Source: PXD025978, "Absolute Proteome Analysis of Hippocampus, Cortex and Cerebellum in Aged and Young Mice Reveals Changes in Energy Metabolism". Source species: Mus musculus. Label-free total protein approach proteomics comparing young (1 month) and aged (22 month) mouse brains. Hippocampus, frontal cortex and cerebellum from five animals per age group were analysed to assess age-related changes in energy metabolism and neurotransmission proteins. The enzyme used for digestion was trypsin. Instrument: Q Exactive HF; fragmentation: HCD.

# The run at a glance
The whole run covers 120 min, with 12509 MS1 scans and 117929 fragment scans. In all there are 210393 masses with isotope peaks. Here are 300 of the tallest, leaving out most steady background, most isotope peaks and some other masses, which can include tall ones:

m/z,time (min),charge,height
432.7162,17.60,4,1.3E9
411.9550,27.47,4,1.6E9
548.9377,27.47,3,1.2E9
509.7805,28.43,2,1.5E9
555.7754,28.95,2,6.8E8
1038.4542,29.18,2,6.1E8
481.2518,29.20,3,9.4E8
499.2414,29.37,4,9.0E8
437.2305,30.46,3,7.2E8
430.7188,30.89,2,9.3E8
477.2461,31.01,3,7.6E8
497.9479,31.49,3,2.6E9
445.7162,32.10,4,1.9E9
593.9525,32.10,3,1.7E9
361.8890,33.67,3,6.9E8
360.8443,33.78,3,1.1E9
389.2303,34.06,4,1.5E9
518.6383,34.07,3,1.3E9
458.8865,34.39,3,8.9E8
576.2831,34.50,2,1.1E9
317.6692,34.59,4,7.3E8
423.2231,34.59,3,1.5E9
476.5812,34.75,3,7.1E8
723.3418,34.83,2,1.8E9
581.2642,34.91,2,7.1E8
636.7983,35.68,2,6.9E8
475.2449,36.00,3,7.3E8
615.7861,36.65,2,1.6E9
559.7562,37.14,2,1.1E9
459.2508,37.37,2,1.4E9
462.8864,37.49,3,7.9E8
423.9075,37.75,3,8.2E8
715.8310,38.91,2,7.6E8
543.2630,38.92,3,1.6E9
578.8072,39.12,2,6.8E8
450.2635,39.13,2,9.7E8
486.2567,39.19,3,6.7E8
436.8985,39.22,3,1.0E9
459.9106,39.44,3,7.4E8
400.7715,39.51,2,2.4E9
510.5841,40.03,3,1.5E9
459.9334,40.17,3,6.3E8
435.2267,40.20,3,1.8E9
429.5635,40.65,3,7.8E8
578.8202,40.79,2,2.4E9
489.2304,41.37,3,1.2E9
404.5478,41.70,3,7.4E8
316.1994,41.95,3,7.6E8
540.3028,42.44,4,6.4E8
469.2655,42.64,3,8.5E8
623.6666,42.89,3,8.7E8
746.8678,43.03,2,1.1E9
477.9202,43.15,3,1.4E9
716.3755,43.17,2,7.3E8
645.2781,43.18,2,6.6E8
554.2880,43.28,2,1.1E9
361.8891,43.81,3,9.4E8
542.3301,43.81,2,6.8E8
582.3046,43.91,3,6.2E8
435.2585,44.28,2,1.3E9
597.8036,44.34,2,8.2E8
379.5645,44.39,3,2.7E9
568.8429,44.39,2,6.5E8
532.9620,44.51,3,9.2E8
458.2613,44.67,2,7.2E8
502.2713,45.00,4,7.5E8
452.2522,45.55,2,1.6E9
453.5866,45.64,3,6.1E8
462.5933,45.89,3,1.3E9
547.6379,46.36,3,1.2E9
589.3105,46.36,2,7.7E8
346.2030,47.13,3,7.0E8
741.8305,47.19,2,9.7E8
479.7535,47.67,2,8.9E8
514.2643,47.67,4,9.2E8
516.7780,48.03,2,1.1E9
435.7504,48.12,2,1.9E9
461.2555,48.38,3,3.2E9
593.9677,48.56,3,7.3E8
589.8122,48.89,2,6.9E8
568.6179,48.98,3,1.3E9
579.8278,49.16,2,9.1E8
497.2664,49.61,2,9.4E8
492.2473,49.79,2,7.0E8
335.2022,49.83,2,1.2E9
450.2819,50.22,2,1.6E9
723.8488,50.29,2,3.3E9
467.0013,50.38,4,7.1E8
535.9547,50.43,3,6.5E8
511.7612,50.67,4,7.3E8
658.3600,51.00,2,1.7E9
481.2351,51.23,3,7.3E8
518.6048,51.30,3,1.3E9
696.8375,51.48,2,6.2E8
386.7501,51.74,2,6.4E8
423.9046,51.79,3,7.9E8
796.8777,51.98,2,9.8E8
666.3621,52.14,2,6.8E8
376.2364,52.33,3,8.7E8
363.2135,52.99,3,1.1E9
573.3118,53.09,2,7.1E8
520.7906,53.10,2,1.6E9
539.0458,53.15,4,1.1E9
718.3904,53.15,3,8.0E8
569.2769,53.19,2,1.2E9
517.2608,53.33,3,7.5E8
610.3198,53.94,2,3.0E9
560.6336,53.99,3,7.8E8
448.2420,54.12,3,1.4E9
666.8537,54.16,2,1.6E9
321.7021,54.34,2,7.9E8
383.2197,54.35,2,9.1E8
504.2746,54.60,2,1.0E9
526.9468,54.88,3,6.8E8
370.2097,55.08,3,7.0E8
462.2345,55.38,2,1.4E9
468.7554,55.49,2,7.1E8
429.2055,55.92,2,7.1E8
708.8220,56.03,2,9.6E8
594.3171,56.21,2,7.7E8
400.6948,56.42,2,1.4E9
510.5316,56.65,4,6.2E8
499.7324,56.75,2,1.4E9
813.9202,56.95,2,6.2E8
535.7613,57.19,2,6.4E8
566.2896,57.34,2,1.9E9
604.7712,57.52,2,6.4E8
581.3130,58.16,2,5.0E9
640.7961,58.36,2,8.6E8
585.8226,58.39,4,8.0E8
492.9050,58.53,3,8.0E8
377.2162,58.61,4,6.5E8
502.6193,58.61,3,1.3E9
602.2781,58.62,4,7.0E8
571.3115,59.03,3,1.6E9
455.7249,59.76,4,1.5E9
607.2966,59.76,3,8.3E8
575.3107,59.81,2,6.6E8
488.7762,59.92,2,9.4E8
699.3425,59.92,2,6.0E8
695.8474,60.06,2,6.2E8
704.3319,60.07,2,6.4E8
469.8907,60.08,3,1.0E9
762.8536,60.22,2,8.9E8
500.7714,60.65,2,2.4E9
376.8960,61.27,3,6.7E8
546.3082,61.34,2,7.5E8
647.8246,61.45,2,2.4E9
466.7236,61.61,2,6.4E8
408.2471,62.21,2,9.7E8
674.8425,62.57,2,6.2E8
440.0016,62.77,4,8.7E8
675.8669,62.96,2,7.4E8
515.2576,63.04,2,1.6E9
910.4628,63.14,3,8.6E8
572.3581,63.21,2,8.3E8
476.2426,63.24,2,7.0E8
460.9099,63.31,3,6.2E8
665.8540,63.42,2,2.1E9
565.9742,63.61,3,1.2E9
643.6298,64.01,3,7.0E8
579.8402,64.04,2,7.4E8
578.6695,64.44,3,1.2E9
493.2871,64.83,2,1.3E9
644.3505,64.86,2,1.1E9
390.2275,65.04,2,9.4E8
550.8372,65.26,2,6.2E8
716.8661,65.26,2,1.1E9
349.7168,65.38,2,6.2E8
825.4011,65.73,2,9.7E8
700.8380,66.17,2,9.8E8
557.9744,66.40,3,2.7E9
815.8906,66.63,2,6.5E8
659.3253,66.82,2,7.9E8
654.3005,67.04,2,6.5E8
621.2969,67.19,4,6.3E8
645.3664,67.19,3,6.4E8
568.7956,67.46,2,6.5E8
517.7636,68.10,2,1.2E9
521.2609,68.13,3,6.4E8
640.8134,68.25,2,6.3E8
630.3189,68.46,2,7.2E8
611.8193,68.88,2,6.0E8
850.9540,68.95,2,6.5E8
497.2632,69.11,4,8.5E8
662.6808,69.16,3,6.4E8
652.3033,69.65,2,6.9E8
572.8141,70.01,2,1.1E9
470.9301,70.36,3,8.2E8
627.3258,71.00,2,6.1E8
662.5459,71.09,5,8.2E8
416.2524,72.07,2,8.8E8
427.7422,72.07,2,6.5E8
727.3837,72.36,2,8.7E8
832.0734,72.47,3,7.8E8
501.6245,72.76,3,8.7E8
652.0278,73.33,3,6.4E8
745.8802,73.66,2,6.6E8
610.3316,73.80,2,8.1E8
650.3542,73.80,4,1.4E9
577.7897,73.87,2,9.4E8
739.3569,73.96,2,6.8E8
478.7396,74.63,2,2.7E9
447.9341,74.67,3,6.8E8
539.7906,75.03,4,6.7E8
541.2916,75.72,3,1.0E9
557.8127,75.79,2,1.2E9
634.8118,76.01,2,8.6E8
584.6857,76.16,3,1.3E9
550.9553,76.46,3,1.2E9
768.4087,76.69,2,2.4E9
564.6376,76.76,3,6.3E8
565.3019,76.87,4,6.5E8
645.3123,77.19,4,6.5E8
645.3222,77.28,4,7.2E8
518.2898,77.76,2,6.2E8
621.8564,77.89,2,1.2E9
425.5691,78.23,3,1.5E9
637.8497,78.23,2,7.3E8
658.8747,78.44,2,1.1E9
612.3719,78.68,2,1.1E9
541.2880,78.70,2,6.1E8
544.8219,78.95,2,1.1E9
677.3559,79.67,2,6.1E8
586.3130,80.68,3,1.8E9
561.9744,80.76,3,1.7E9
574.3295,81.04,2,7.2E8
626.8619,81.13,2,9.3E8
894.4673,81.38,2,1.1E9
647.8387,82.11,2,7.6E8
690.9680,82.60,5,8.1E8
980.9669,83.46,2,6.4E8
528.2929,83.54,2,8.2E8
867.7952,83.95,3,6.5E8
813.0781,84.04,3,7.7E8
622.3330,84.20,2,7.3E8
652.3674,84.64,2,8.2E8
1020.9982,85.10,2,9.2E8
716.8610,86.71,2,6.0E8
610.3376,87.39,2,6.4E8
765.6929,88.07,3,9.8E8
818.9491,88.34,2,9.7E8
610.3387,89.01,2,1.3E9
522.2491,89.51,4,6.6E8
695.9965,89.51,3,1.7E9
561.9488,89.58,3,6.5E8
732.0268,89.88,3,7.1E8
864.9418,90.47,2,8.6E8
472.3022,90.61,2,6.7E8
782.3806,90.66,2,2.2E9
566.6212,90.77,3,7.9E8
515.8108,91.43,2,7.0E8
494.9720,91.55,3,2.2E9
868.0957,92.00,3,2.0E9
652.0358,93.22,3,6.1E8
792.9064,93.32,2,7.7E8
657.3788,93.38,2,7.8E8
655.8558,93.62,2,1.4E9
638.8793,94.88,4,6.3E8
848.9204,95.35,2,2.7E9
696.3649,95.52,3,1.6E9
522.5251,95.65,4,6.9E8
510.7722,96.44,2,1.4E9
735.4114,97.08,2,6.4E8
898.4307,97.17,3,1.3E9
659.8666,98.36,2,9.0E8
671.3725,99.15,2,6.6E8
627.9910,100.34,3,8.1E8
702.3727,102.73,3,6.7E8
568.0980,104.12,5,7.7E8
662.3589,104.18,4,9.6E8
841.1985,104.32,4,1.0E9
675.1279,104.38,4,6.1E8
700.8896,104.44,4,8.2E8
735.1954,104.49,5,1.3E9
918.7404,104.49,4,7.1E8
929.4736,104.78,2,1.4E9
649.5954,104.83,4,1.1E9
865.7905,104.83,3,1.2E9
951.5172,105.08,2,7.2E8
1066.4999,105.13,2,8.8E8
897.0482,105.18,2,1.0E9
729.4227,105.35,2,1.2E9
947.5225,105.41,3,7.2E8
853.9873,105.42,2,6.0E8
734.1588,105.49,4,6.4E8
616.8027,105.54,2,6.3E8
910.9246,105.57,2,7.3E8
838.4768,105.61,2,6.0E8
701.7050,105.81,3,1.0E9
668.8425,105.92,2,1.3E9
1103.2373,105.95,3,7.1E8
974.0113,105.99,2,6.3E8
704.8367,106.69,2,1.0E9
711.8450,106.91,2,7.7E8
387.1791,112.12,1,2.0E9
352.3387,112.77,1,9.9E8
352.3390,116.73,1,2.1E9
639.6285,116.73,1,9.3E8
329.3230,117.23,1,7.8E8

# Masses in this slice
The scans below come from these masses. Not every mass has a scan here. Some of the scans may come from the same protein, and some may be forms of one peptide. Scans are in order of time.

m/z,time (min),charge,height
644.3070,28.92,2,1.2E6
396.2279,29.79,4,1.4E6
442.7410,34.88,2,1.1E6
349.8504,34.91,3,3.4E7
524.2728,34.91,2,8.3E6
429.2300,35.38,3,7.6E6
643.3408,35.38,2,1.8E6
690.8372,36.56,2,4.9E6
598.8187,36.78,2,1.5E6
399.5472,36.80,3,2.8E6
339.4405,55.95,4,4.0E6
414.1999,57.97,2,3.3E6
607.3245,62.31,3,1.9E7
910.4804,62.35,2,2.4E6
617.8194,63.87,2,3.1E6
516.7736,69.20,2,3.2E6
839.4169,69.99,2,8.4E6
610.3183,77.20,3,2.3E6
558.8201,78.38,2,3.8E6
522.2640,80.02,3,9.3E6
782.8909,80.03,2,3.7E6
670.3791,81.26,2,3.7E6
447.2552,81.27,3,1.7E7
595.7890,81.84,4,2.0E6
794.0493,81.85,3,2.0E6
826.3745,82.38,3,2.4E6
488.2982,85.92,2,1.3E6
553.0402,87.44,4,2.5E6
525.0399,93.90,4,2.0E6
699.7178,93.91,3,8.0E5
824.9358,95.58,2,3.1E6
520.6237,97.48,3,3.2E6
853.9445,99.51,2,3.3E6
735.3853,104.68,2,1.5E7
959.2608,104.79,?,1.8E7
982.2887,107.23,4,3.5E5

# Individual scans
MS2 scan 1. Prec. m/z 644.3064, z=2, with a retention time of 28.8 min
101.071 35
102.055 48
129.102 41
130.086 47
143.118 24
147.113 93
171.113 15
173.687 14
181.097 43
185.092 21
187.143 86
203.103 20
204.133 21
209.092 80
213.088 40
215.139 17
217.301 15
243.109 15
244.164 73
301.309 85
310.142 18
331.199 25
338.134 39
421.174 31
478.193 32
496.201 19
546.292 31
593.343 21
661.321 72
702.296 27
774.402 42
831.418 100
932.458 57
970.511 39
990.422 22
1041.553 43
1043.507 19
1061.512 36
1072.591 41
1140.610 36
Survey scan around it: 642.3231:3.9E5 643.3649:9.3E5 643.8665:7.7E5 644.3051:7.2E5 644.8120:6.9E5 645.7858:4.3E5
Peptide call: EPETGLDNTSPK (secure)
Ions assigned: 102.055 (a1), 129.102 (y1-H2O), 130.086 (y1-NH3), 143.118 (internal GL-CO), 147.113 (y1), 171.113 (internal GL), 185.092 (internal SP), 209.092 (b2-H2O), 244.164 (y2), 331.199 (y3), 338.134 (b3-H2O), 496.201 (b5-H2O), 546.292 (y5), 661.321 (y6), 774.402 (y7), 831.418 (y8), 932.458 (y9), 1043.507 (y10-H2O), 1061.512 (y10)

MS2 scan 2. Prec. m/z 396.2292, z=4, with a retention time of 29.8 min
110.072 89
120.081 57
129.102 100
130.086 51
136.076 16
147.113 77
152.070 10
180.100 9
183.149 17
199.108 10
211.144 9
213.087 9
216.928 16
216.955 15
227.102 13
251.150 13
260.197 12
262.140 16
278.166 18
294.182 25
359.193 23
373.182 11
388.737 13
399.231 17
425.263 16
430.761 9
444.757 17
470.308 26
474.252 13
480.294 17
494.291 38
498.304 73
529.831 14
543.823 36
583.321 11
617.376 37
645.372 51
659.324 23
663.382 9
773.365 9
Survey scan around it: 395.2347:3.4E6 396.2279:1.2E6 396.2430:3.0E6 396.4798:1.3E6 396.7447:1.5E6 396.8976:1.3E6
Peptide call: Q(deam)YRRAVLVVHPDK (probable)
Ions assigned: 110.072 (Imm-H), 129.102 (y1-H2O), 130.086 (y1-NH3), 136.076 (Imm-Y), 147.113 (y1), 180.100 (y3^2), 213.087 (internal PD), 262.140 (y2), 359.193 (y3), 444.757 (b7^2), 494.291 (b8^2), 543.823 (b9^2), 659.324 (b5-NH3)

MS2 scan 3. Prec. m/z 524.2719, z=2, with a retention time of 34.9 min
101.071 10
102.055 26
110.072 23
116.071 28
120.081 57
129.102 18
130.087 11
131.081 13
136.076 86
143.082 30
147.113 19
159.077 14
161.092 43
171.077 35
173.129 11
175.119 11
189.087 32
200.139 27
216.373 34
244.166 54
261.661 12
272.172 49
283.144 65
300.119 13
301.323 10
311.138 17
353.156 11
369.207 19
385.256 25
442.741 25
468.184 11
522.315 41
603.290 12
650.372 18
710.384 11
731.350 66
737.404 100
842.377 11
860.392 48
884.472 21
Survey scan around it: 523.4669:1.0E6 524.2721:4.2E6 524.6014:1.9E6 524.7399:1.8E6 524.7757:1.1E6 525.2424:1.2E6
Peptide call: YFSQHLPR (secure)
Ions assigned: 101.071 (Imm-Q), 110.072 (Imm-H), 120.081 (Imm-F), 136.076 (Imm-Y), 175.119 (y1), 261.661 (y4^2), 272.172 (y2), 283.144 (a2), 311.138 (b2), 353.156 (internal SQH), 369.207 (y6^2), 385.256 (y3), 442.741 (y7^2), 522.315 (y4), 650.372 (y5), 737.404 (y6), 884.472 (y7)

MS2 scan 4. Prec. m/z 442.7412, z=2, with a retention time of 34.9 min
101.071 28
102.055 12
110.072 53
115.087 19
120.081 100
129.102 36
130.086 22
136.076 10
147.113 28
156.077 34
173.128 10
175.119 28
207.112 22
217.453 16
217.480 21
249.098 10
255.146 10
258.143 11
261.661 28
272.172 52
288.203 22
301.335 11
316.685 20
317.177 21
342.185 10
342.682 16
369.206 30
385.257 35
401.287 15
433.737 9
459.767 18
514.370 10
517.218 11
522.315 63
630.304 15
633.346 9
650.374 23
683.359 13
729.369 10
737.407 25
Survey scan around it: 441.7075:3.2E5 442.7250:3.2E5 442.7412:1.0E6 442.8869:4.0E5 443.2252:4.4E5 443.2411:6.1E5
Against scan 3, this peptide measures about 163.06 Da lighter. The two peak together, so the shorter may have broken off the longer in the ion source. Recurring here: that scan's y1, y2, y3, y4, y4^2, y5, y6 and y6^2.
Peptide call: FSQHLPR (secure)
Ions assigned: 101.071 (Imm-Q), 110.072 (Imm-H), 120.081 (Imm-F), 175.119 (y1), 207.112 (a2), 255.146 (y2-NH3), 261.661 (y4^2), 272.172 (y2), 317.177 (y5-NH3^2), 369.206 (y6^2), 385.257 (y3), 433.737 (precursor-H2O^2), 522.315 (y4), 633.346 (y5-NH3), 650.374 (y5), 737.407 (y6)

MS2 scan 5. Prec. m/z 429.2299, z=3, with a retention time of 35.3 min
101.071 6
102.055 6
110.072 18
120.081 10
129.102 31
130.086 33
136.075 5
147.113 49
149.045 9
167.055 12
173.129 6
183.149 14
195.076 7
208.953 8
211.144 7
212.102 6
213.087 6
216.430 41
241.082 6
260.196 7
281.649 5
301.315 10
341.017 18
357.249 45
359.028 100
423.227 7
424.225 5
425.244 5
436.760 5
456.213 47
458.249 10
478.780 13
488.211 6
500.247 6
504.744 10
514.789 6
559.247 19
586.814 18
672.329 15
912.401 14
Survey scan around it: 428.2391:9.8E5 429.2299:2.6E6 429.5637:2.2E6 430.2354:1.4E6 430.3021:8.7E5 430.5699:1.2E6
Peptide call: QELARDTDPLK (secure)
Ions assigned: 101.071 (a1), 102.055 (Imm-E), 129.102 (y1-H2O), 130.086 (y1-NH3), 147.113 (y1), 241.082 (b2-NH3), 260.196 (y2), 357.249 (y3), 423.227 (precursor-H2O^3), 456.213 (b8-H2O^2), 458.249 (y8^2), 488.211 (internal RDTD), 504.744 (b9-H2O^2), 514.789 (y9^2), 912.401 (b8-NH3)

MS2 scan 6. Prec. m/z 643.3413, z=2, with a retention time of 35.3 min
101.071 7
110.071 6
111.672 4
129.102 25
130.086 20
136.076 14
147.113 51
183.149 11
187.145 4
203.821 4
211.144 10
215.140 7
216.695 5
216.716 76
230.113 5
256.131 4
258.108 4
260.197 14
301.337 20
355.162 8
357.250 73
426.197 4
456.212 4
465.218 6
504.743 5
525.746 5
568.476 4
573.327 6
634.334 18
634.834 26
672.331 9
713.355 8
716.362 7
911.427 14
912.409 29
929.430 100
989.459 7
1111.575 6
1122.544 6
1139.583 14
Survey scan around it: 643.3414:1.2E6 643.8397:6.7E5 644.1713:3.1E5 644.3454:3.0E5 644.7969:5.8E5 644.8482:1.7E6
The same neutral mass as scan 5, at another charge and at about the same time. Shared peaks include that scan's y1, y2 and y3.
Peptide call: QELARDTDPLK (secure)
Ions assigned: 101.071 (a1), 129.102 (y1-H2O), 130.086 (y1-NH3), 147.113 (y1), 183.149 (internal PL-CO), 211.144 (internal PL), 230.113 (a2), 258.108 (b2), 260.197 (y2), 357.250 (y3), 456.212 (b8-H2O^2), 465.218 (b8^2), 504.743 (b9-H2O^2), 573.327 (y5), 634.334 (precursor-H2O^2), 634.834 (precursor-NH3^2), 713.355 (b6), 911.427 (b8-H2O), 912.409 (b8-NH3), 929.430 (b8), 1111.575 (a10), 1122.544 (b10-NH3), 1139.583 (b10)

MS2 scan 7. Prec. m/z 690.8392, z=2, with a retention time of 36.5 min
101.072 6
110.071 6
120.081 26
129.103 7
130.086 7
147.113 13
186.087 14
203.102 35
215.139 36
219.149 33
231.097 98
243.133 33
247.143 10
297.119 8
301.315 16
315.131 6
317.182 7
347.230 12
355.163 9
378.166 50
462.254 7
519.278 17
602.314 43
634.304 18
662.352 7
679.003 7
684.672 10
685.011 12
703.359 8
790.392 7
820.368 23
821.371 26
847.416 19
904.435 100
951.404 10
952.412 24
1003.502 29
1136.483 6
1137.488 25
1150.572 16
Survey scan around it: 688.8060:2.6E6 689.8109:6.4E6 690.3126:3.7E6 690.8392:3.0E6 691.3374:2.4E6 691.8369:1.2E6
Peptide call: TEFVGGSTPEQTK (probable)
Ions assigned: 101.072 (Imm-Q), 120.081 (Imm-F), 129.103 (y1-H2O), 130.086 (y1-NH3), 147.113 (y1), 203.102 (a2), 219.149 (internal FV-CO), 231.097 (b2), 247.143 (internal FV), 355.163 (internal PEQ), 378.166 (b3), 602.314 (y5), 703.359 (y6), 790.392 (y7), 847.416 (y8), 904.435 (y9), 1003.502 (y10), 1150.572 (y11)

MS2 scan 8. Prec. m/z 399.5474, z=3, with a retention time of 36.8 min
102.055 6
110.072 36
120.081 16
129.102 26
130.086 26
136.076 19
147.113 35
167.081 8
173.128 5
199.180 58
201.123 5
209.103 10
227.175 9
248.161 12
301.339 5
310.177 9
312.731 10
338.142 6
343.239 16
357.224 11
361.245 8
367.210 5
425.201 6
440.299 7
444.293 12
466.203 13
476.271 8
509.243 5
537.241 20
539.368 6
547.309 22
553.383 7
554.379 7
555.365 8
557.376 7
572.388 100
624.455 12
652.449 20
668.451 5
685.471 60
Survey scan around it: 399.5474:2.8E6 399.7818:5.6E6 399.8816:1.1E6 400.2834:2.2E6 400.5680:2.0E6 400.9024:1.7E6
Peptide call: AHEQALADLTK (secure)
Ions assigned: 102.055 (Imm-E), 110.072 (Imm-H), 129.102 (y1-H2O), 130.086 (y1-NH3), 147.113 (y1), 209.103 (b2), 248.161 (y2), 338.142 (b3), 361.245 (y3), 466.203 (b4), 476.271 (y4), 509.243 (a5), 537.241 (b5), 547.309 (y5)

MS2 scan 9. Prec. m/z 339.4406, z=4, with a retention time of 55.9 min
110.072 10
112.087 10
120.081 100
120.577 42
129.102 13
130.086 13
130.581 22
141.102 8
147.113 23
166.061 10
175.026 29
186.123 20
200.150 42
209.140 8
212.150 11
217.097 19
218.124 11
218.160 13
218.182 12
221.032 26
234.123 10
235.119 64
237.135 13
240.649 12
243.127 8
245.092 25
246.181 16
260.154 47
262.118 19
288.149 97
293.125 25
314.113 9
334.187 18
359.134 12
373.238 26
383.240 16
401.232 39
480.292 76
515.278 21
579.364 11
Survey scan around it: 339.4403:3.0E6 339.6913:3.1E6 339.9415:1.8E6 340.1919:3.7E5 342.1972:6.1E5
Peptide call: RMLNFNVPHVK (secure)
Ions assigned: 110.072 (Imm-H), 112.087 (Imm-R-NH3), 120.081 (Imm-F), 129.102 (y1-H2O), 130.086 (y1-NH3), 147.113 (y1), 209.140 (internal HV-CO), 234.123 (internal NF-CO), 235.119 (internal PH), 237.135 (internal HV), 240.649 (y4^2), 246.181 (y2), 260.154 (a2), 262.118 (internal NF), 288.149 (b2), 334.187 (internal VPH), 373.238 (a3), 383.240 (y3), 401.232 (b3), 480.292 (y4), 515.278 (b4), 579.364 (y5)

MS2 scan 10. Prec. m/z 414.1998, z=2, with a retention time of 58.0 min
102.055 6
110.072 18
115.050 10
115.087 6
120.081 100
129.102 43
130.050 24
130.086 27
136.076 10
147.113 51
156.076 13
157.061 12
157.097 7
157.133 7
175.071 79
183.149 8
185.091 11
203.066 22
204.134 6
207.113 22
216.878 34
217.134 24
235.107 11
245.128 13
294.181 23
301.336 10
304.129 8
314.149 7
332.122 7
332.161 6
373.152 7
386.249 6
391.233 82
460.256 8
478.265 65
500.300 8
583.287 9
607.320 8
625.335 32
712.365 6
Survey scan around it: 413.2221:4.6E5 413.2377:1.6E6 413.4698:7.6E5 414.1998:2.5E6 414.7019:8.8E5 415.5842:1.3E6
Peptide call: DSFSPFK (secure)
Ions assigned: 120.081 (Imm-F), 129.102 (y1-H2O), 130.086 (y1-NH3), 147.113 (y1), 157.097 (internal SP-CO), 175.071 (a2), 185.091 (internal SP), 203.066 (b2), 207.113 (internal SF-CO), 217.134 (internal PF-CO), 235.107 (internal SF), 245.128 (internal PF), 294.181 (y2), 314.149 (internal FSP-H2O), 332.122 (b3-H2O), 332.161 (internal FSP), 391.233 (y3), 460.256 (y4-H2O), 478.265 (y4), 607.320 (y5-H2O), 625.335 (y5), 712.365 (y6)

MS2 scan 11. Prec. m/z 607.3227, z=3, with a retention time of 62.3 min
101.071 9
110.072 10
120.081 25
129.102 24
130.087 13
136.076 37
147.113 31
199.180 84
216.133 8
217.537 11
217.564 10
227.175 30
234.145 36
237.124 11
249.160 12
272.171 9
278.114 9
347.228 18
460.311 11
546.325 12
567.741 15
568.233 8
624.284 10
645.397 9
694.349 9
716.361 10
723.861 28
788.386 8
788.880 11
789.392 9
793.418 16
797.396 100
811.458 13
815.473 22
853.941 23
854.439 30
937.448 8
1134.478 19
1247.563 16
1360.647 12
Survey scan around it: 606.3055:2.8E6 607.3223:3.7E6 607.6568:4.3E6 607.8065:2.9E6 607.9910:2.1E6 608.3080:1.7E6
Peptide call: ILFSNREEQQDILSK (secure)
Ions assigned: 101.071 (Imm-Q), 120.081 (Imm-F), 129.102 (y1-H2O), 130.087 (y1-NH3), 147.113 (y1), 199.180 (a2), 216.133 (y2-H2O), 227.175 (b2), 234.145 (y2), 347.228 (y3), 460.311 (y4), 723.861 (y12^2), 788.386 (y13-H2O^2), 788.880 (y13-NH3^2), 797.396 (y13^2), 853.941 (y14^2), 854.439 (y14^2 iso1), 1360.647 (b11)

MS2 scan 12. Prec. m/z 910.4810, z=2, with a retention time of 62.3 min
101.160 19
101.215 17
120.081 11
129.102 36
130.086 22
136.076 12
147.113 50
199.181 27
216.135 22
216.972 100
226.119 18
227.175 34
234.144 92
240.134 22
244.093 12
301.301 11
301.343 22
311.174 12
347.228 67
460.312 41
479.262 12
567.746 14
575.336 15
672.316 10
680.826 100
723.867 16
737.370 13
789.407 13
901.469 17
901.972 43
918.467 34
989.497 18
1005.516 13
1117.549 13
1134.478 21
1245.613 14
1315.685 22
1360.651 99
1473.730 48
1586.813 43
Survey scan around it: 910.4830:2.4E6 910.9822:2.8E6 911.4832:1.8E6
The same neutral mass as scan 11, at another charge and at about the same time. Recurring here: that scan's b2, b11, y1, y2, y3, y4 and y12^2.
Peptide call: ILFSNREEQQDILSK (secure)
Ions assigned: 120.081 (Imm-F), 129.102 (y1-H2O), 130.086 (y1-NH3), 147.113 (y1), 199.181 (a2), 216.135 (y2-H2O), 227.175 (b2), 234.144 (y2), 244.093 (internal QD), 347.228 (y3), 460.312 (y4), 575.336 (y5), 672.316 (b11-NH3^2), 680.826 (b11^2), 723.867 (y12^2), 737.370 (b12^2), 901.469 (precursor-H2O^2), 901.972 (precursor-NH3^2), 989.497 (b8), 1117.549 (b9), 1245.613 (b10), 1360.651 (b11), 1473.730 (b12), 1586.813 (b13)
Likely interfering peptide: APAPAAPAAAEPQAEAPAAAASSEQSVAVK, 3+, precursor 910.46. Ions: 240.134 (b3), 479.262 (b6), 918.467 (b11), 1005.516 (y10), 1315.685 (y14)

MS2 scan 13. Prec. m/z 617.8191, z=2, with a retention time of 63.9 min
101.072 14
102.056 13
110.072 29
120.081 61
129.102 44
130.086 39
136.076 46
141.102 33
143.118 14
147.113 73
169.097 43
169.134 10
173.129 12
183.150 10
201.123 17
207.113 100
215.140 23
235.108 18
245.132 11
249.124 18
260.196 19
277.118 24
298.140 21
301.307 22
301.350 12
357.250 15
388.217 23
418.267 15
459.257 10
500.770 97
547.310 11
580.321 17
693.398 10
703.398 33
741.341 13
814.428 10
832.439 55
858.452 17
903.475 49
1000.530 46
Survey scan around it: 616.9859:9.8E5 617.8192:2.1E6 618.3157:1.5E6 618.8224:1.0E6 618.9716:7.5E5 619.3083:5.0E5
Peptide call: SFPAEGVESAIK (secure)
Ions assigned: 102.056 (Imm-E), 120.081 (Imm-F), 129.102 (y1-H2O), 130.086 (y1-NH3), 141.102 (internal PA-CO), 147.113 (y1), 169.097 (internal PA), 207.113 (a2), 235.108 (b2), 260.196 (y2), 298.140 (internal PAE), 418.267 (y4), 500.770 (y10^2), 547.310 (y5), 703.398 (y7), 814.428 (y8-H2O), 832.439 (y8), 903.475 (y9), 1000.530 (y10)

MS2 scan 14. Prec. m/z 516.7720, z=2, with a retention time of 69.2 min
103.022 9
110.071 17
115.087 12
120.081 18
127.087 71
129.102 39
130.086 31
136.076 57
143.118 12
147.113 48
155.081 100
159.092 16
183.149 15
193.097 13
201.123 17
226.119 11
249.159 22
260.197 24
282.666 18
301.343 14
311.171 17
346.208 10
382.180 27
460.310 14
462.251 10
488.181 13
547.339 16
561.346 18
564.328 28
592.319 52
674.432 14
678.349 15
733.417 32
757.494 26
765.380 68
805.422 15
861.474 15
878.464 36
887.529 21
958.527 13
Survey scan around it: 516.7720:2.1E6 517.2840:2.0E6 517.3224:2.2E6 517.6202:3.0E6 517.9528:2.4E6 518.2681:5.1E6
Peptide call: GPLSCDSILK (secure)
Ions assigned: 127.087 (a2), 129.102 (y1-H2O), 130.086 (y1-NH3), 147.113 (y1), 155.081 (b2), 260.197 (y2), 460.310 (y4), 678.349 (y6), 765.380 (y7), 878.464 (y8)

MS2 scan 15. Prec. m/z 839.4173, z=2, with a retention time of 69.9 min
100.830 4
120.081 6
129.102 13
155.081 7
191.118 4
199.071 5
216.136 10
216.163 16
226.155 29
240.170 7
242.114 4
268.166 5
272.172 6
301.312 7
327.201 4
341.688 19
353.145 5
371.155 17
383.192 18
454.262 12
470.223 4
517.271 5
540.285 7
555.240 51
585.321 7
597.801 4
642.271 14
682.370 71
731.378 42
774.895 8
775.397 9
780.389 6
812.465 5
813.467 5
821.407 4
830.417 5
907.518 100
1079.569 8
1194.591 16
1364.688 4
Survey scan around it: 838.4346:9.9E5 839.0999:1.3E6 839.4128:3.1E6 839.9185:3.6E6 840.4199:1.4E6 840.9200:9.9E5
Peptide call: (ac)-SSPGIDGDPKPPCLPR (secure)
Ions assigned: 155.081 (internal PG), 199.071 (b2-H2O), 226.155 (internal PK), 242.114 (internal SPG), 268.166 (internal PGI), 272.172 (y2), 353.145 (b4-H2O), 371.155 (b4), 383.192 (internal PGID), 454.262 (y8^2), 540.285 (y10^2), 555.240 (internal PGIDGD), 585.321 (y5), 597.801 (y11^2), 682.370 (y6), 731.378 (y14^2), 774.895 (y15^2), 775.397 (y15^2 iso1), 830.417 (precursor-H2O^2), 907.518 (y8), 1079.569 (y10), 1194.591 (y11), 1364.688 (y13)

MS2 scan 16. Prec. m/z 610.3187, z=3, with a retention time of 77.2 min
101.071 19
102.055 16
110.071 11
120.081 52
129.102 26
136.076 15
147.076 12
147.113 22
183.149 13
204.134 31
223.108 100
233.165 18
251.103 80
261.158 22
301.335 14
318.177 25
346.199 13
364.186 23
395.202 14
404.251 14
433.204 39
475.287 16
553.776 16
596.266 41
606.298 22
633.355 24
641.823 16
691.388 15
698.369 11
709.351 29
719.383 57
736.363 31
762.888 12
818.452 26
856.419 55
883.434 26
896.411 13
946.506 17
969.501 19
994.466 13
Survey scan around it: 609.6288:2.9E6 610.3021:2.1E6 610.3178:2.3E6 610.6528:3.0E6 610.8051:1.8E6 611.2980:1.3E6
Peptide call: LSGHPNIVQFCSAASIGK (secure)
Ions assigned: 101.071 (Imm-Q), 110.071 (Imm-H), 120.081 (Imm-F), 129.102 (y1-H2O), 147.113 (y1), 204.134 (y2), 395.202 (b4), 404.251 (y4), 475.287 (y5), 606.298 (b6), 633.355 (y7), 691.388 (a7), 719.383 (b7), 736.363 (y8), 818.452 (b8), 883.434 (y9), 946.506 (b9), 994.466 (y10-NH3)

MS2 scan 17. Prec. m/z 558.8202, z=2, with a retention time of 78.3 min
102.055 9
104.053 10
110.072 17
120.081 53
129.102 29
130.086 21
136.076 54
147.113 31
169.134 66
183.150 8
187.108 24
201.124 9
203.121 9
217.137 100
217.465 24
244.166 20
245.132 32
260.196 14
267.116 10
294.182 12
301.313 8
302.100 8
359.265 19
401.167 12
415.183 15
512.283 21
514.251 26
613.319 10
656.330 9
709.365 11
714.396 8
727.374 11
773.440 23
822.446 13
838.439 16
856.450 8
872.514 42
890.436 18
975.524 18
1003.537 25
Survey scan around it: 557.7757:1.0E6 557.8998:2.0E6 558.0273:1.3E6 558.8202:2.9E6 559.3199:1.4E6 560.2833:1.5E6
Peptide call: IMVDDAIVIK (secure)
Ions assigned: 104.053 (Imm-M), 129.102 (y1-H2O), 130.086 (y1-NH3), 147.113 (y1), 217.137 (a2), 245.132 (b2), 260.196 (y2), 302.100 (internal DDA), 359.265 (y3), 401.167 (internal VDDA), 415.183 (internal DDAI), 773.440 (y7), 872.514 (y8)

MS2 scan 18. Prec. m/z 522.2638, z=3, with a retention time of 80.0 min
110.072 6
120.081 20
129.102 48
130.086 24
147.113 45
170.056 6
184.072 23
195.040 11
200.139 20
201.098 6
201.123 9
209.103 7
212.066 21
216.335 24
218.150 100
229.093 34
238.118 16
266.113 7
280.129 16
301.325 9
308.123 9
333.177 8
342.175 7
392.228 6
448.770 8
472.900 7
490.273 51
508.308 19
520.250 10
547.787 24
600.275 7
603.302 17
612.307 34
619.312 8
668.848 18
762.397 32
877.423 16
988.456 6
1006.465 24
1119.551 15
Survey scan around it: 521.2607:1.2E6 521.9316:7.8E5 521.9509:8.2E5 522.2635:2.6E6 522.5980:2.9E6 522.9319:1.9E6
Peptide call: NNIEDVRMFLDAK (secure)
Ions assigned: 120.081 (Imm-F), 129.102 (y1-H2O), 130.086 (y1-NH3), 147.113 (y1), 200.139 (y2-H2O), 201.098 (a2), 201.123 (y2-NH3), 212.066 (b2-NH3), 218.150 (y2), 229.093 (b2), 333.177 (y3), 342.175 (b3), 490.273 (y8^2), 547.787 (y9^2), 603.302 (y10-H2O^2), 612.307 (y10^2), 668.848 (y11^2)

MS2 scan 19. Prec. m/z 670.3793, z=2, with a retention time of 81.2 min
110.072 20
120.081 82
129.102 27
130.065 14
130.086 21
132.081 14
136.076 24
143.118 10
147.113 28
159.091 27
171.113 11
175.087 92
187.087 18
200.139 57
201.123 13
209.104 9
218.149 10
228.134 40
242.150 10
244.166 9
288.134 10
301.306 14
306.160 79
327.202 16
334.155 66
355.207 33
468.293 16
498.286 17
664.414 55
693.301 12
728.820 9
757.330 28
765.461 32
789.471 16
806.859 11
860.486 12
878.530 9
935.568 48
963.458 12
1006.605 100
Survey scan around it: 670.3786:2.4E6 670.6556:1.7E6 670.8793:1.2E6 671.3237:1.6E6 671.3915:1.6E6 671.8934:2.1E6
Peptide call: FWAGLTPVLHAK (secure)
Ions assigned: 110.072 (Imm-H), 120.081 (Imm-F), 129.102 (y1-H2O), 130.086 (y1-NH3), 143.118 (internal GL-CO), 147.113 (y1), 159.091 (Imm-W), 171.113 (internal GL), 200.139 (y2-H2O), 201.123 (y2-NH3), 209.104 (internal HA), 218.149 (y2), 242.150 (internal AGL), 306.160 (a2), 334.155 (b2), 355.207 (y3), 468.293 (y4), 664.414 (y6), 765.461 (y7), 935.568 (y9), 1006.605 (y10)

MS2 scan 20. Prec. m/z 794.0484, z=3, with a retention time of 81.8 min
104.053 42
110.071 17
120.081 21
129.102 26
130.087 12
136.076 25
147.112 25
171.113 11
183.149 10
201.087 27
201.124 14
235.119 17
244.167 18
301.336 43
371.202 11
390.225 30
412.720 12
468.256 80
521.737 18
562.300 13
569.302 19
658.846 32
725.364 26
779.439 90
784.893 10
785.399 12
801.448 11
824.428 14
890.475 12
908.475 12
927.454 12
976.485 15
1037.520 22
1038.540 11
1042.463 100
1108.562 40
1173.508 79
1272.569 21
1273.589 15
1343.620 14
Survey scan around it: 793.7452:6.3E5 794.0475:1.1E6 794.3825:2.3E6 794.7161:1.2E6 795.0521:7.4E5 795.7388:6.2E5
Peptide call: RYIEYVCDMVAEEPITPHSK (secure)
Ions assigned: 104.053 (Imm-M), 110.071 (Imm-H), 129.102 (y1-H2O), 130.087 (y1-NH3), 136.076 (Imm-Y), 147.112 (y1), 171.113 (internal VA), 201.087 (internal AE), 235.119 (internal PH), 371.202 (y3), 390.225 (y7^2), 412.720 (b6^2), 468.256 (y4), 521.737 (b8^2), 562.300 (b4), 569.302 (y5), 725.364 (b5), 779.439 (y7), 824.428 (b6), 890.475 (y8-H2O), 908.475 (y8), 927.454 (b7), 1037.520 (y9), 1042.463 (b8), 1108.562 (y10), 1173.508 (b9), 1272.569 (b10), 1343.620 (b11)

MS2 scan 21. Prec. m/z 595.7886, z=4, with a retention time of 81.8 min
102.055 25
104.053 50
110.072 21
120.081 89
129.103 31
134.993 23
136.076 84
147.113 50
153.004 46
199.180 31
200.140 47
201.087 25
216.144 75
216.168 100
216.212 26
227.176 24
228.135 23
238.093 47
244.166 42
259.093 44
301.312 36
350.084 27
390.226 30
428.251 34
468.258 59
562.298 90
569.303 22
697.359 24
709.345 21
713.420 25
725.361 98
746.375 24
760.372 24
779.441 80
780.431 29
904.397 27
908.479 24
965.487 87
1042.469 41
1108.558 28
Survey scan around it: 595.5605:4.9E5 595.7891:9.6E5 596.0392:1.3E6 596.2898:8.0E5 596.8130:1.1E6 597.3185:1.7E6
The same neutral mass as scan 20, in a different charge state and at about the same time. Shared peaks include scan 20's b8, y1, y4, y5, y7, y7^2, y8 and y10.
Peptide call: RYIEYVCDMVAEEPITPHSK (secure)
Ions assigned: 102.055 (Imm-E), 104.053 (Imm-M), 110.072 (Imm-H), 129.103 (y1-H2O), 136.076 (Imm-Y), 147.113 (y1), 201.087 (internal AE), 228.135 (y6^3), 259.093 (internal EE), 350.084 (internal CDM), 390.226 (y7^2), 468.258 (y4), 562.298 (b4), 569.303 (y5), 725.361 (b5), 779.441 (y7), 908.479 (y8), 1042.469 (b8), 1108.558 (y10)

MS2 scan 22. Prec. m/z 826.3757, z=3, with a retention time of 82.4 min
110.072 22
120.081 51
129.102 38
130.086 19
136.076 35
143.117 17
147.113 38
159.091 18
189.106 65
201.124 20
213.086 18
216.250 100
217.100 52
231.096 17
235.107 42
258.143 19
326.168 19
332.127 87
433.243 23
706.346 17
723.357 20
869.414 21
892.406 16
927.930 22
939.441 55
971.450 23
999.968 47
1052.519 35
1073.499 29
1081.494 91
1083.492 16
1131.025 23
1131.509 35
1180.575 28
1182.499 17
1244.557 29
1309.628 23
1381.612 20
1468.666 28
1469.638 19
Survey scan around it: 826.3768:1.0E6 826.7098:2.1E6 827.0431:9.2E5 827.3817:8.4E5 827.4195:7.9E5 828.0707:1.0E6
Peptide call: LCDFGSATTISHYPDYSWSAQK (secure)
Ions assigned: 110.072 (Imm-H), 120.081 (Imm-F), 129.102 (y1-H2O), 130.086 (y1-NH3), 136.076 (Imm-Y), 147.113 (y1), 159.091 (Imm-W), 189.106 (a2), 201.124 (internal IS), 213.086 (internal PD), 217.100 (b2), 258.143 (y2-NH3), 332.127 (b3), 433.243 (y4), 706.346 (y6), 869.414 (y7), 892.406 (y15^2), 927.930 (y16^2), 971.450 (y17^2), 999.968 (y18^2), 1073.499 (y19^2), 1081.494 (y9), 1131.025 (y20^2), 1182.499 (y21^2), 1244.557 (y10), 1381.612 (y11), 1468.666 (y12)

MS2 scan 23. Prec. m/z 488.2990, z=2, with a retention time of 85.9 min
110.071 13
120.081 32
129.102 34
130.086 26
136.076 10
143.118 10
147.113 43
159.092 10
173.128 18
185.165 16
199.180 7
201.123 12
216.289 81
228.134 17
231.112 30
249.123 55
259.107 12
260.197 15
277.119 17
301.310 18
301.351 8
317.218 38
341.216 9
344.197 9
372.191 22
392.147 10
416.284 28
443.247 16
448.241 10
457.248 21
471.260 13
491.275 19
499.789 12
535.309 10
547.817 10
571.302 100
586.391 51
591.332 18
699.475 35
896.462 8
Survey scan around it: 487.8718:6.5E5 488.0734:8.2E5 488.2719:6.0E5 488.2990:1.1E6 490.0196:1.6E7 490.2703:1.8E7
Peptide call: EFLVAVGLK (secure)
Ions assigned: 120.081 (Imm-F), 129.102 (y1-H2O), 130.086 (y1-NH3), 147.113 (y1), 228.134 (internal AVG), 249.123 (a2), 259.107 (b2-H2O), 260.197 (y2), 277.119 (b2), 317.218 (y3), 341.216 (internal AVGL), 372.191 (b3-H2O), 416.284 (y4), 471.260 (b4-H2O), 586.391 (y6), 699.475 (y7)

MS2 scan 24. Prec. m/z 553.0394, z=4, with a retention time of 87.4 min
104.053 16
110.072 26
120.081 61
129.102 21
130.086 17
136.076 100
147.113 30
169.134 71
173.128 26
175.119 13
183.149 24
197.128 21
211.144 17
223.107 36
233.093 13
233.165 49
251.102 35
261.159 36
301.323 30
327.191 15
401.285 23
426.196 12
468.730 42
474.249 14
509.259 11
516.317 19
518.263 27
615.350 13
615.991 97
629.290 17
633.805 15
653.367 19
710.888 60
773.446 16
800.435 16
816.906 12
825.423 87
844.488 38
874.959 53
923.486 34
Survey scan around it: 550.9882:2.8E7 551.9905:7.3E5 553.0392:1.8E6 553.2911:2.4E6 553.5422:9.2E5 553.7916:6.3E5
Peptide call: YSIPVNDTRYTVFHDLIR (secure)
Ions assigned: 110.072 (Imm-H), 120.081 (Imm-F), 136.076 (Imm-Y), 169.134 (internal PV-CO), 175.119 (y1), 183.149 (internal IP-CO), 197.128 (internal PV), 211.144 (internal IP), 223.107 (a2), 233.093 (b2-H2O), 251.102 (b2), 327.191 (y5^2), 401.285 (y3), 426.196 (internal PVND), 516.317 (y4), 615.991 (y15^3), 653.367 (y5), 710.888 (y11^2), 800.435 (y6), 816.906 (y13-NH3^2), 825.423 (y13^2), 874.959 (y14^2), 923.486 (y15^2)

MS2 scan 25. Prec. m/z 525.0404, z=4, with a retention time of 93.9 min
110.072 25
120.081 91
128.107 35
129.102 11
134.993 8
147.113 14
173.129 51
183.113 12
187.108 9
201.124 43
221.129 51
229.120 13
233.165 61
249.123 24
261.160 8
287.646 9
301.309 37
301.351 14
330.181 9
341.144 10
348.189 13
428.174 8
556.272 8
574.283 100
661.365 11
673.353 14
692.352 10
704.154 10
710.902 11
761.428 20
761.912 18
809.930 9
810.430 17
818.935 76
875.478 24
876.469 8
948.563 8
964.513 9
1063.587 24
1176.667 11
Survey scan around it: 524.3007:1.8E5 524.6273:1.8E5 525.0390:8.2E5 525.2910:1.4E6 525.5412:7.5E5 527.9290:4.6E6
Peptide call: VTFIDTVLRIEHVPENSK (secure)
Ions assigned: 110.072 (Imm-H), 120.081 (Imm-F), 129.102 (y1-H2O), 147.113 (y1), 173.129 (a2), 183.113 (b2-H2O), 201.124 (b2), 221.129 (internal TF-CO), 229.120 (internal ID), 233.165 (internal FI-CO), 249.123 (internal TF), 261.160 (internal FI), 287.646 (y5^2), 330.181 (b3-H2O), 341.144 (internal PEN), 348.189 (b3), 556.272 (y5-H2O), 574.283 (y5), 661.365 (y11^2), 673.353 (y6), 710.902 (y12^2), 761.428 (y13^2), 809.930 (y14-H2O^2), 810.430 (y14-NH3^2), 818.935 (y14^2), 875.478 (b15^2)

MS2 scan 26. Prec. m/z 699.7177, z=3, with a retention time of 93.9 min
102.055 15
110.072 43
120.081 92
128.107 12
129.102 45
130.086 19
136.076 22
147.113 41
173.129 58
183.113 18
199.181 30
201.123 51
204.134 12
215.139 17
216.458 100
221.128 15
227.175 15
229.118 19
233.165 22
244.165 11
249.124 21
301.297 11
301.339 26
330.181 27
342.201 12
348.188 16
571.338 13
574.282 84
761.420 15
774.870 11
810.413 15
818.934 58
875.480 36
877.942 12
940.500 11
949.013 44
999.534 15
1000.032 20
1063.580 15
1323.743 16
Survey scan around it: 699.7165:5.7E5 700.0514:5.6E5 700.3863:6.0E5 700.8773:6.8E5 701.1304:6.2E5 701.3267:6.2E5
The same neutral mass as scan 25, in a different charge state and at about the same time. Recurring here: that scan's b2, b3, b15^2, y1, y5, y13^2 and y14^2.
Peptide call: VTFIDTVLRIEHVPENSK (secure)
Ions assigned: 102.055 (Imm-E), 110.072 (Imm-H), 120.081 (Imm-F), 129.102 (y1-H2O), 130.086 (y1-NH3), 147.113 (y1), 173.129 (a2), 183.113 (b2-H2O), 201.123 (b2), 221.128 (internal TF-CO), 229.118 (internal ID), 249.124 (internal TF), 330.181 (b3-H2O), 348.188 (b3), 571.338 (b10-NH3^2), 574.282 (y5), 761.420 (y13^2), 810.413 (y7), 818.934 (y14^2), 875.480 (b15^2), 940.500 (y16-NH3^2), 949.013 (y16^2), 999.534 (y17^2), 1000.032 (y17^2 iso1)

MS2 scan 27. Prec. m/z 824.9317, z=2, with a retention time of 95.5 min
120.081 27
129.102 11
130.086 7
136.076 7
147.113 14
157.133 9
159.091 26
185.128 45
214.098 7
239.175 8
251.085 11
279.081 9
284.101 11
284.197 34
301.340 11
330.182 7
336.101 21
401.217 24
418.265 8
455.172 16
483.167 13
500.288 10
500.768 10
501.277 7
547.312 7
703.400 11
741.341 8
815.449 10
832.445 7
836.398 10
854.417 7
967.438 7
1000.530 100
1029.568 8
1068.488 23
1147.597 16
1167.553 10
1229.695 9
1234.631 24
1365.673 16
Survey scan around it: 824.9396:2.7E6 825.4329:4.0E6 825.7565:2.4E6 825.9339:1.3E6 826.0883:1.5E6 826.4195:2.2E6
Compared with scan 13, this peptide measures about 414.23 Da heavier. Shared peaks include scan 13's y1, y4, y5, y7, y8, y10 and y10^2.
Peptide call: IAVMSFPAEGVESAIK (secure)
Ions assigned: 120.081 (Imm-F), 129.102 (y1-H2O), 130.086 (y1-NH3), 147.113 (y1), 157.133 (a2), 185.128 (b2), 284.197 (b3), 418.265 (y4), 500.768 (y10^2), 547.312 (y5), 703.400 (y7), 832.445 (y8), 1000.530 (y10), 1147.597 (y11), 1234.631 (y12), 1365.673 (y13)

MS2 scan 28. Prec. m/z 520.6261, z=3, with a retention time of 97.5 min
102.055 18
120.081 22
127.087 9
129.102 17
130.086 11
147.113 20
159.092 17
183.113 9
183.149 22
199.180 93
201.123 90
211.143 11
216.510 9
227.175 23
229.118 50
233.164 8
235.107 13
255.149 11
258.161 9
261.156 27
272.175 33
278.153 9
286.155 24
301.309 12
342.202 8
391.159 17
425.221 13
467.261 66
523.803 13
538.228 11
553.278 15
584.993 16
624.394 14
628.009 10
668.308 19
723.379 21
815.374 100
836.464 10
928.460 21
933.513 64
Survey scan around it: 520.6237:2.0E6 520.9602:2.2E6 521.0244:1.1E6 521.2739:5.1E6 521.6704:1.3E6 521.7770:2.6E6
Peptide call: DLVWLPIEQYRK (secure)
Ions assigned: 102.055 (Imm-E), 129.102 (y1-H2O), 130.086 (y1-NH3), 147.113 (y1), 159.092 (Imm-W), 201.123 (a2), 229.118 (b2), 467.261 (y7^2), 523.803 (y8^2), 723.379 (y5), 836.464 (y6), 933.513 (y7)

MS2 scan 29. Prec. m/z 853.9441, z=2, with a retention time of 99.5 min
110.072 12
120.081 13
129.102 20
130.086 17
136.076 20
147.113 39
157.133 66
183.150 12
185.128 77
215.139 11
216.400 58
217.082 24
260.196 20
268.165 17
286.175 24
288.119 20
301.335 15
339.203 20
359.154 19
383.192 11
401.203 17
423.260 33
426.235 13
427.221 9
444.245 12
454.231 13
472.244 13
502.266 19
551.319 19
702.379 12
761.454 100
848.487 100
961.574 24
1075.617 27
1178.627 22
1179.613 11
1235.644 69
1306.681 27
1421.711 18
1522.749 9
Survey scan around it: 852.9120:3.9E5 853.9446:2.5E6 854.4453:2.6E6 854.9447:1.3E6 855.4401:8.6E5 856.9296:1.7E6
Peptide call: ALTDAGCNLSPLQYIK (secure)
Ions assigned: 129.102 (y1-H2O), 130.086 (y1-NH3), 136.076 (Imm-Y), 147.113 (y1), 157.133 (a2), 185.128 (b2), 215.139 (internal LT), 217.082 (internal TD), 260.196 (y2), 268.165 (b3-H2O), 286.175 (b3), 288.119 (internal TDA), 339.203 (internal PLQ), 383.192 (b4-H2O), 401.203 (b4), 423.260 (y3), 426.235 (internal SPLQ), 444.245 (a5), 454.231 (b5-H2O), 472.244 (b5), 502.266 (internal PLQY), 551.319 (y4), 761.454 (y6), 848.487 (y7), 961.574 (y8), 1075.617 (y9), 1178.627 (y10), 1235.644 (y11), 1306.681 (y12), 1421.711 (y13), 1522.749 (y14)

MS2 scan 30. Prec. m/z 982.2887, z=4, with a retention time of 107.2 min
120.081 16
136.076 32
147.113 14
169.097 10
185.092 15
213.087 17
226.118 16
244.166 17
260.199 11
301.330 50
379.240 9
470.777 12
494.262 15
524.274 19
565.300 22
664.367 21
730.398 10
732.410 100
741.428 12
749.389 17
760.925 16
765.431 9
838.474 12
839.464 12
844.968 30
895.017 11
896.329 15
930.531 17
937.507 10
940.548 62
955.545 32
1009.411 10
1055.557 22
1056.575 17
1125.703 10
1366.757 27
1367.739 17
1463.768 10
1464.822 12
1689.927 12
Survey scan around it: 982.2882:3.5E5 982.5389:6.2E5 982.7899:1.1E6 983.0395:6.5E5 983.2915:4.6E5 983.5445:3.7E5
Peptide call: DPPLAAVTTAVQELLRLAQSYPAGPPTLDPINDLQLK (probable)
Ions assigned: 136.076 (Imm-Y), 147.113 (y1), 169.097 (internal PA), 185.092 (a2), 213.087 (b2), 226.118 (internal PAG), 260.199 (y2), 470.777 (y8^2), 494.262 (b5), 524.274 (internal PPTLD), 565.300 (b6), 664.367 (b7), 732.410 (y13^2), 760.925 (y14^2), 838.474 (b16^2), 844.968 (y16^2), 895.017 (b17^2), 930.531 (b18^2), 937.507 (b10), 940.548 (y8), 1366.757 (y12)

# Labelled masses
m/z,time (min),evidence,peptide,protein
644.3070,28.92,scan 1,EPETGLDNTSPK,Gak
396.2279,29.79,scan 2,Q(deam)YRRAVLVVHPDK,Gak
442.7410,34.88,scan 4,FSQHLPR,Fbxl16
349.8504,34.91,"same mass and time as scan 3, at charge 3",YFSQHLPR,Fbxl16
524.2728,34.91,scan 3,YFSQHLPR,Fbxl16
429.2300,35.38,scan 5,QELARDTDPLK,Gak
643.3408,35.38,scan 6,QELARDTDPLK,Gak
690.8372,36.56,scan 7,TEFVGGSTPEQTK,Atg2b
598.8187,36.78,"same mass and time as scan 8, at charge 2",AHEQALADLTK,Skic2
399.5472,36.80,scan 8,AHEQALADLTK,Skic2
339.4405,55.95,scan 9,RMLNFNVPHVK,Scfd1
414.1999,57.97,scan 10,DSFSPFK,Atg2b
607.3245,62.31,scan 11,ILFSNREEQQDILSK,Gak
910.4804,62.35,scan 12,ILFSNREEQQDILSK,Gak
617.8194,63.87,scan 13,SFPAEGVESAIK,Gak
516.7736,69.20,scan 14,GPLSCDSILK,Gak
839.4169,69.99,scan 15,(ac)-SSPGIDGDPKPPCLPR,Fbxl16
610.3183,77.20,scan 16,LSGHPNIVQFCSAASIGK,Gak
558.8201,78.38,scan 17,IMVDDAIVIK,Atg2b
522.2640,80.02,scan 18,NNIEDVRMFLDAK,Gak
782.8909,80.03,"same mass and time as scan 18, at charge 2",NNIEDVRMFLDAK,Gak
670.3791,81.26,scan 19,FWAGLTPVLHAK,Fbxl16
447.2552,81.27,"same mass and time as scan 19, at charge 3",FWAGLTPVLHAK,Fbxl16
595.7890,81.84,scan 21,RYIEYVCDMVAEEPITPHSK,Gak
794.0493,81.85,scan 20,RYIEYVCDMVAEEPITPHSK,Gak
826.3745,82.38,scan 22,LCDFGSATTISHYPDYSWSAQK,Gak
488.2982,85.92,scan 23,EFLVAVGLK,Atg2b
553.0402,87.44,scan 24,YSIPVNDTRYTVFHDLIR,Gak
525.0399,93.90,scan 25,VTFIDTVLRIEHVPENSK,Atg2b
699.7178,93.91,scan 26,VTFIDTVLRIEHVPENSK,Atg2b
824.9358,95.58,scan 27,IAVMSFPAEGVESAIK,Gak
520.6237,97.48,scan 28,DLVWLPIEQYRK,Atg2b
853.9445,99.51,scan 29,ALTDAGCNLSPLQYIK,Scfd1
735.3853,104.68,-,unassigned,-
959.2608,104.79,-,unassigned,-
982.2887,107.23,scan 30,DPPLAAVTTAVQELLRLAQSYPAGPPTLDPINDLQLK,Skic2

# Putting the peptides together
- Scans 1, 2, 5, 6, 11, 12, 13, 14, 16, 18, 20, 21, 22, 24 and 27: 12 peptides of Cyclin-G-associated kinase (Gak, Q99KY4). These scans cover residues 92-109, 141-150, 189-210, 276-293, 415-443, 552-571, 732-746, 800-811, 1201-1211 and 1260-1272 of its 1305 residues.
- Scans 3, 4, 15 and 19: 4 peptides of F-box/LRR-repeat protein 16 (Fbxl16, A2RT62). These scans cover residues 2-17, 133-144 and 467-474 of its 479 residues.
- Scans 7, 10, 17, 23, 25, 26 and 28: 6 peptides of Autophagy-related protein 2 homolog B (Atg2b, Q80XK6). These scans cover residues 166-183, 790-802, 1000-1006, 1187-1195, 1511-1520 and 1903-1914 of its 2075 residues.
- Scans 8 and 30: 2 peptides of Superkiller complex protein 2 (Skic2, Q6NZR5). These scans cover residues 778-788 and 953-989 of its 1244 residues.
- Scans 9 and 29: 2 peptides of Sec1 family domain-containing protein 1 (Scfd1, Q8BRF7). These scans cover residues 22-32 and 476-491 of its 639 residues.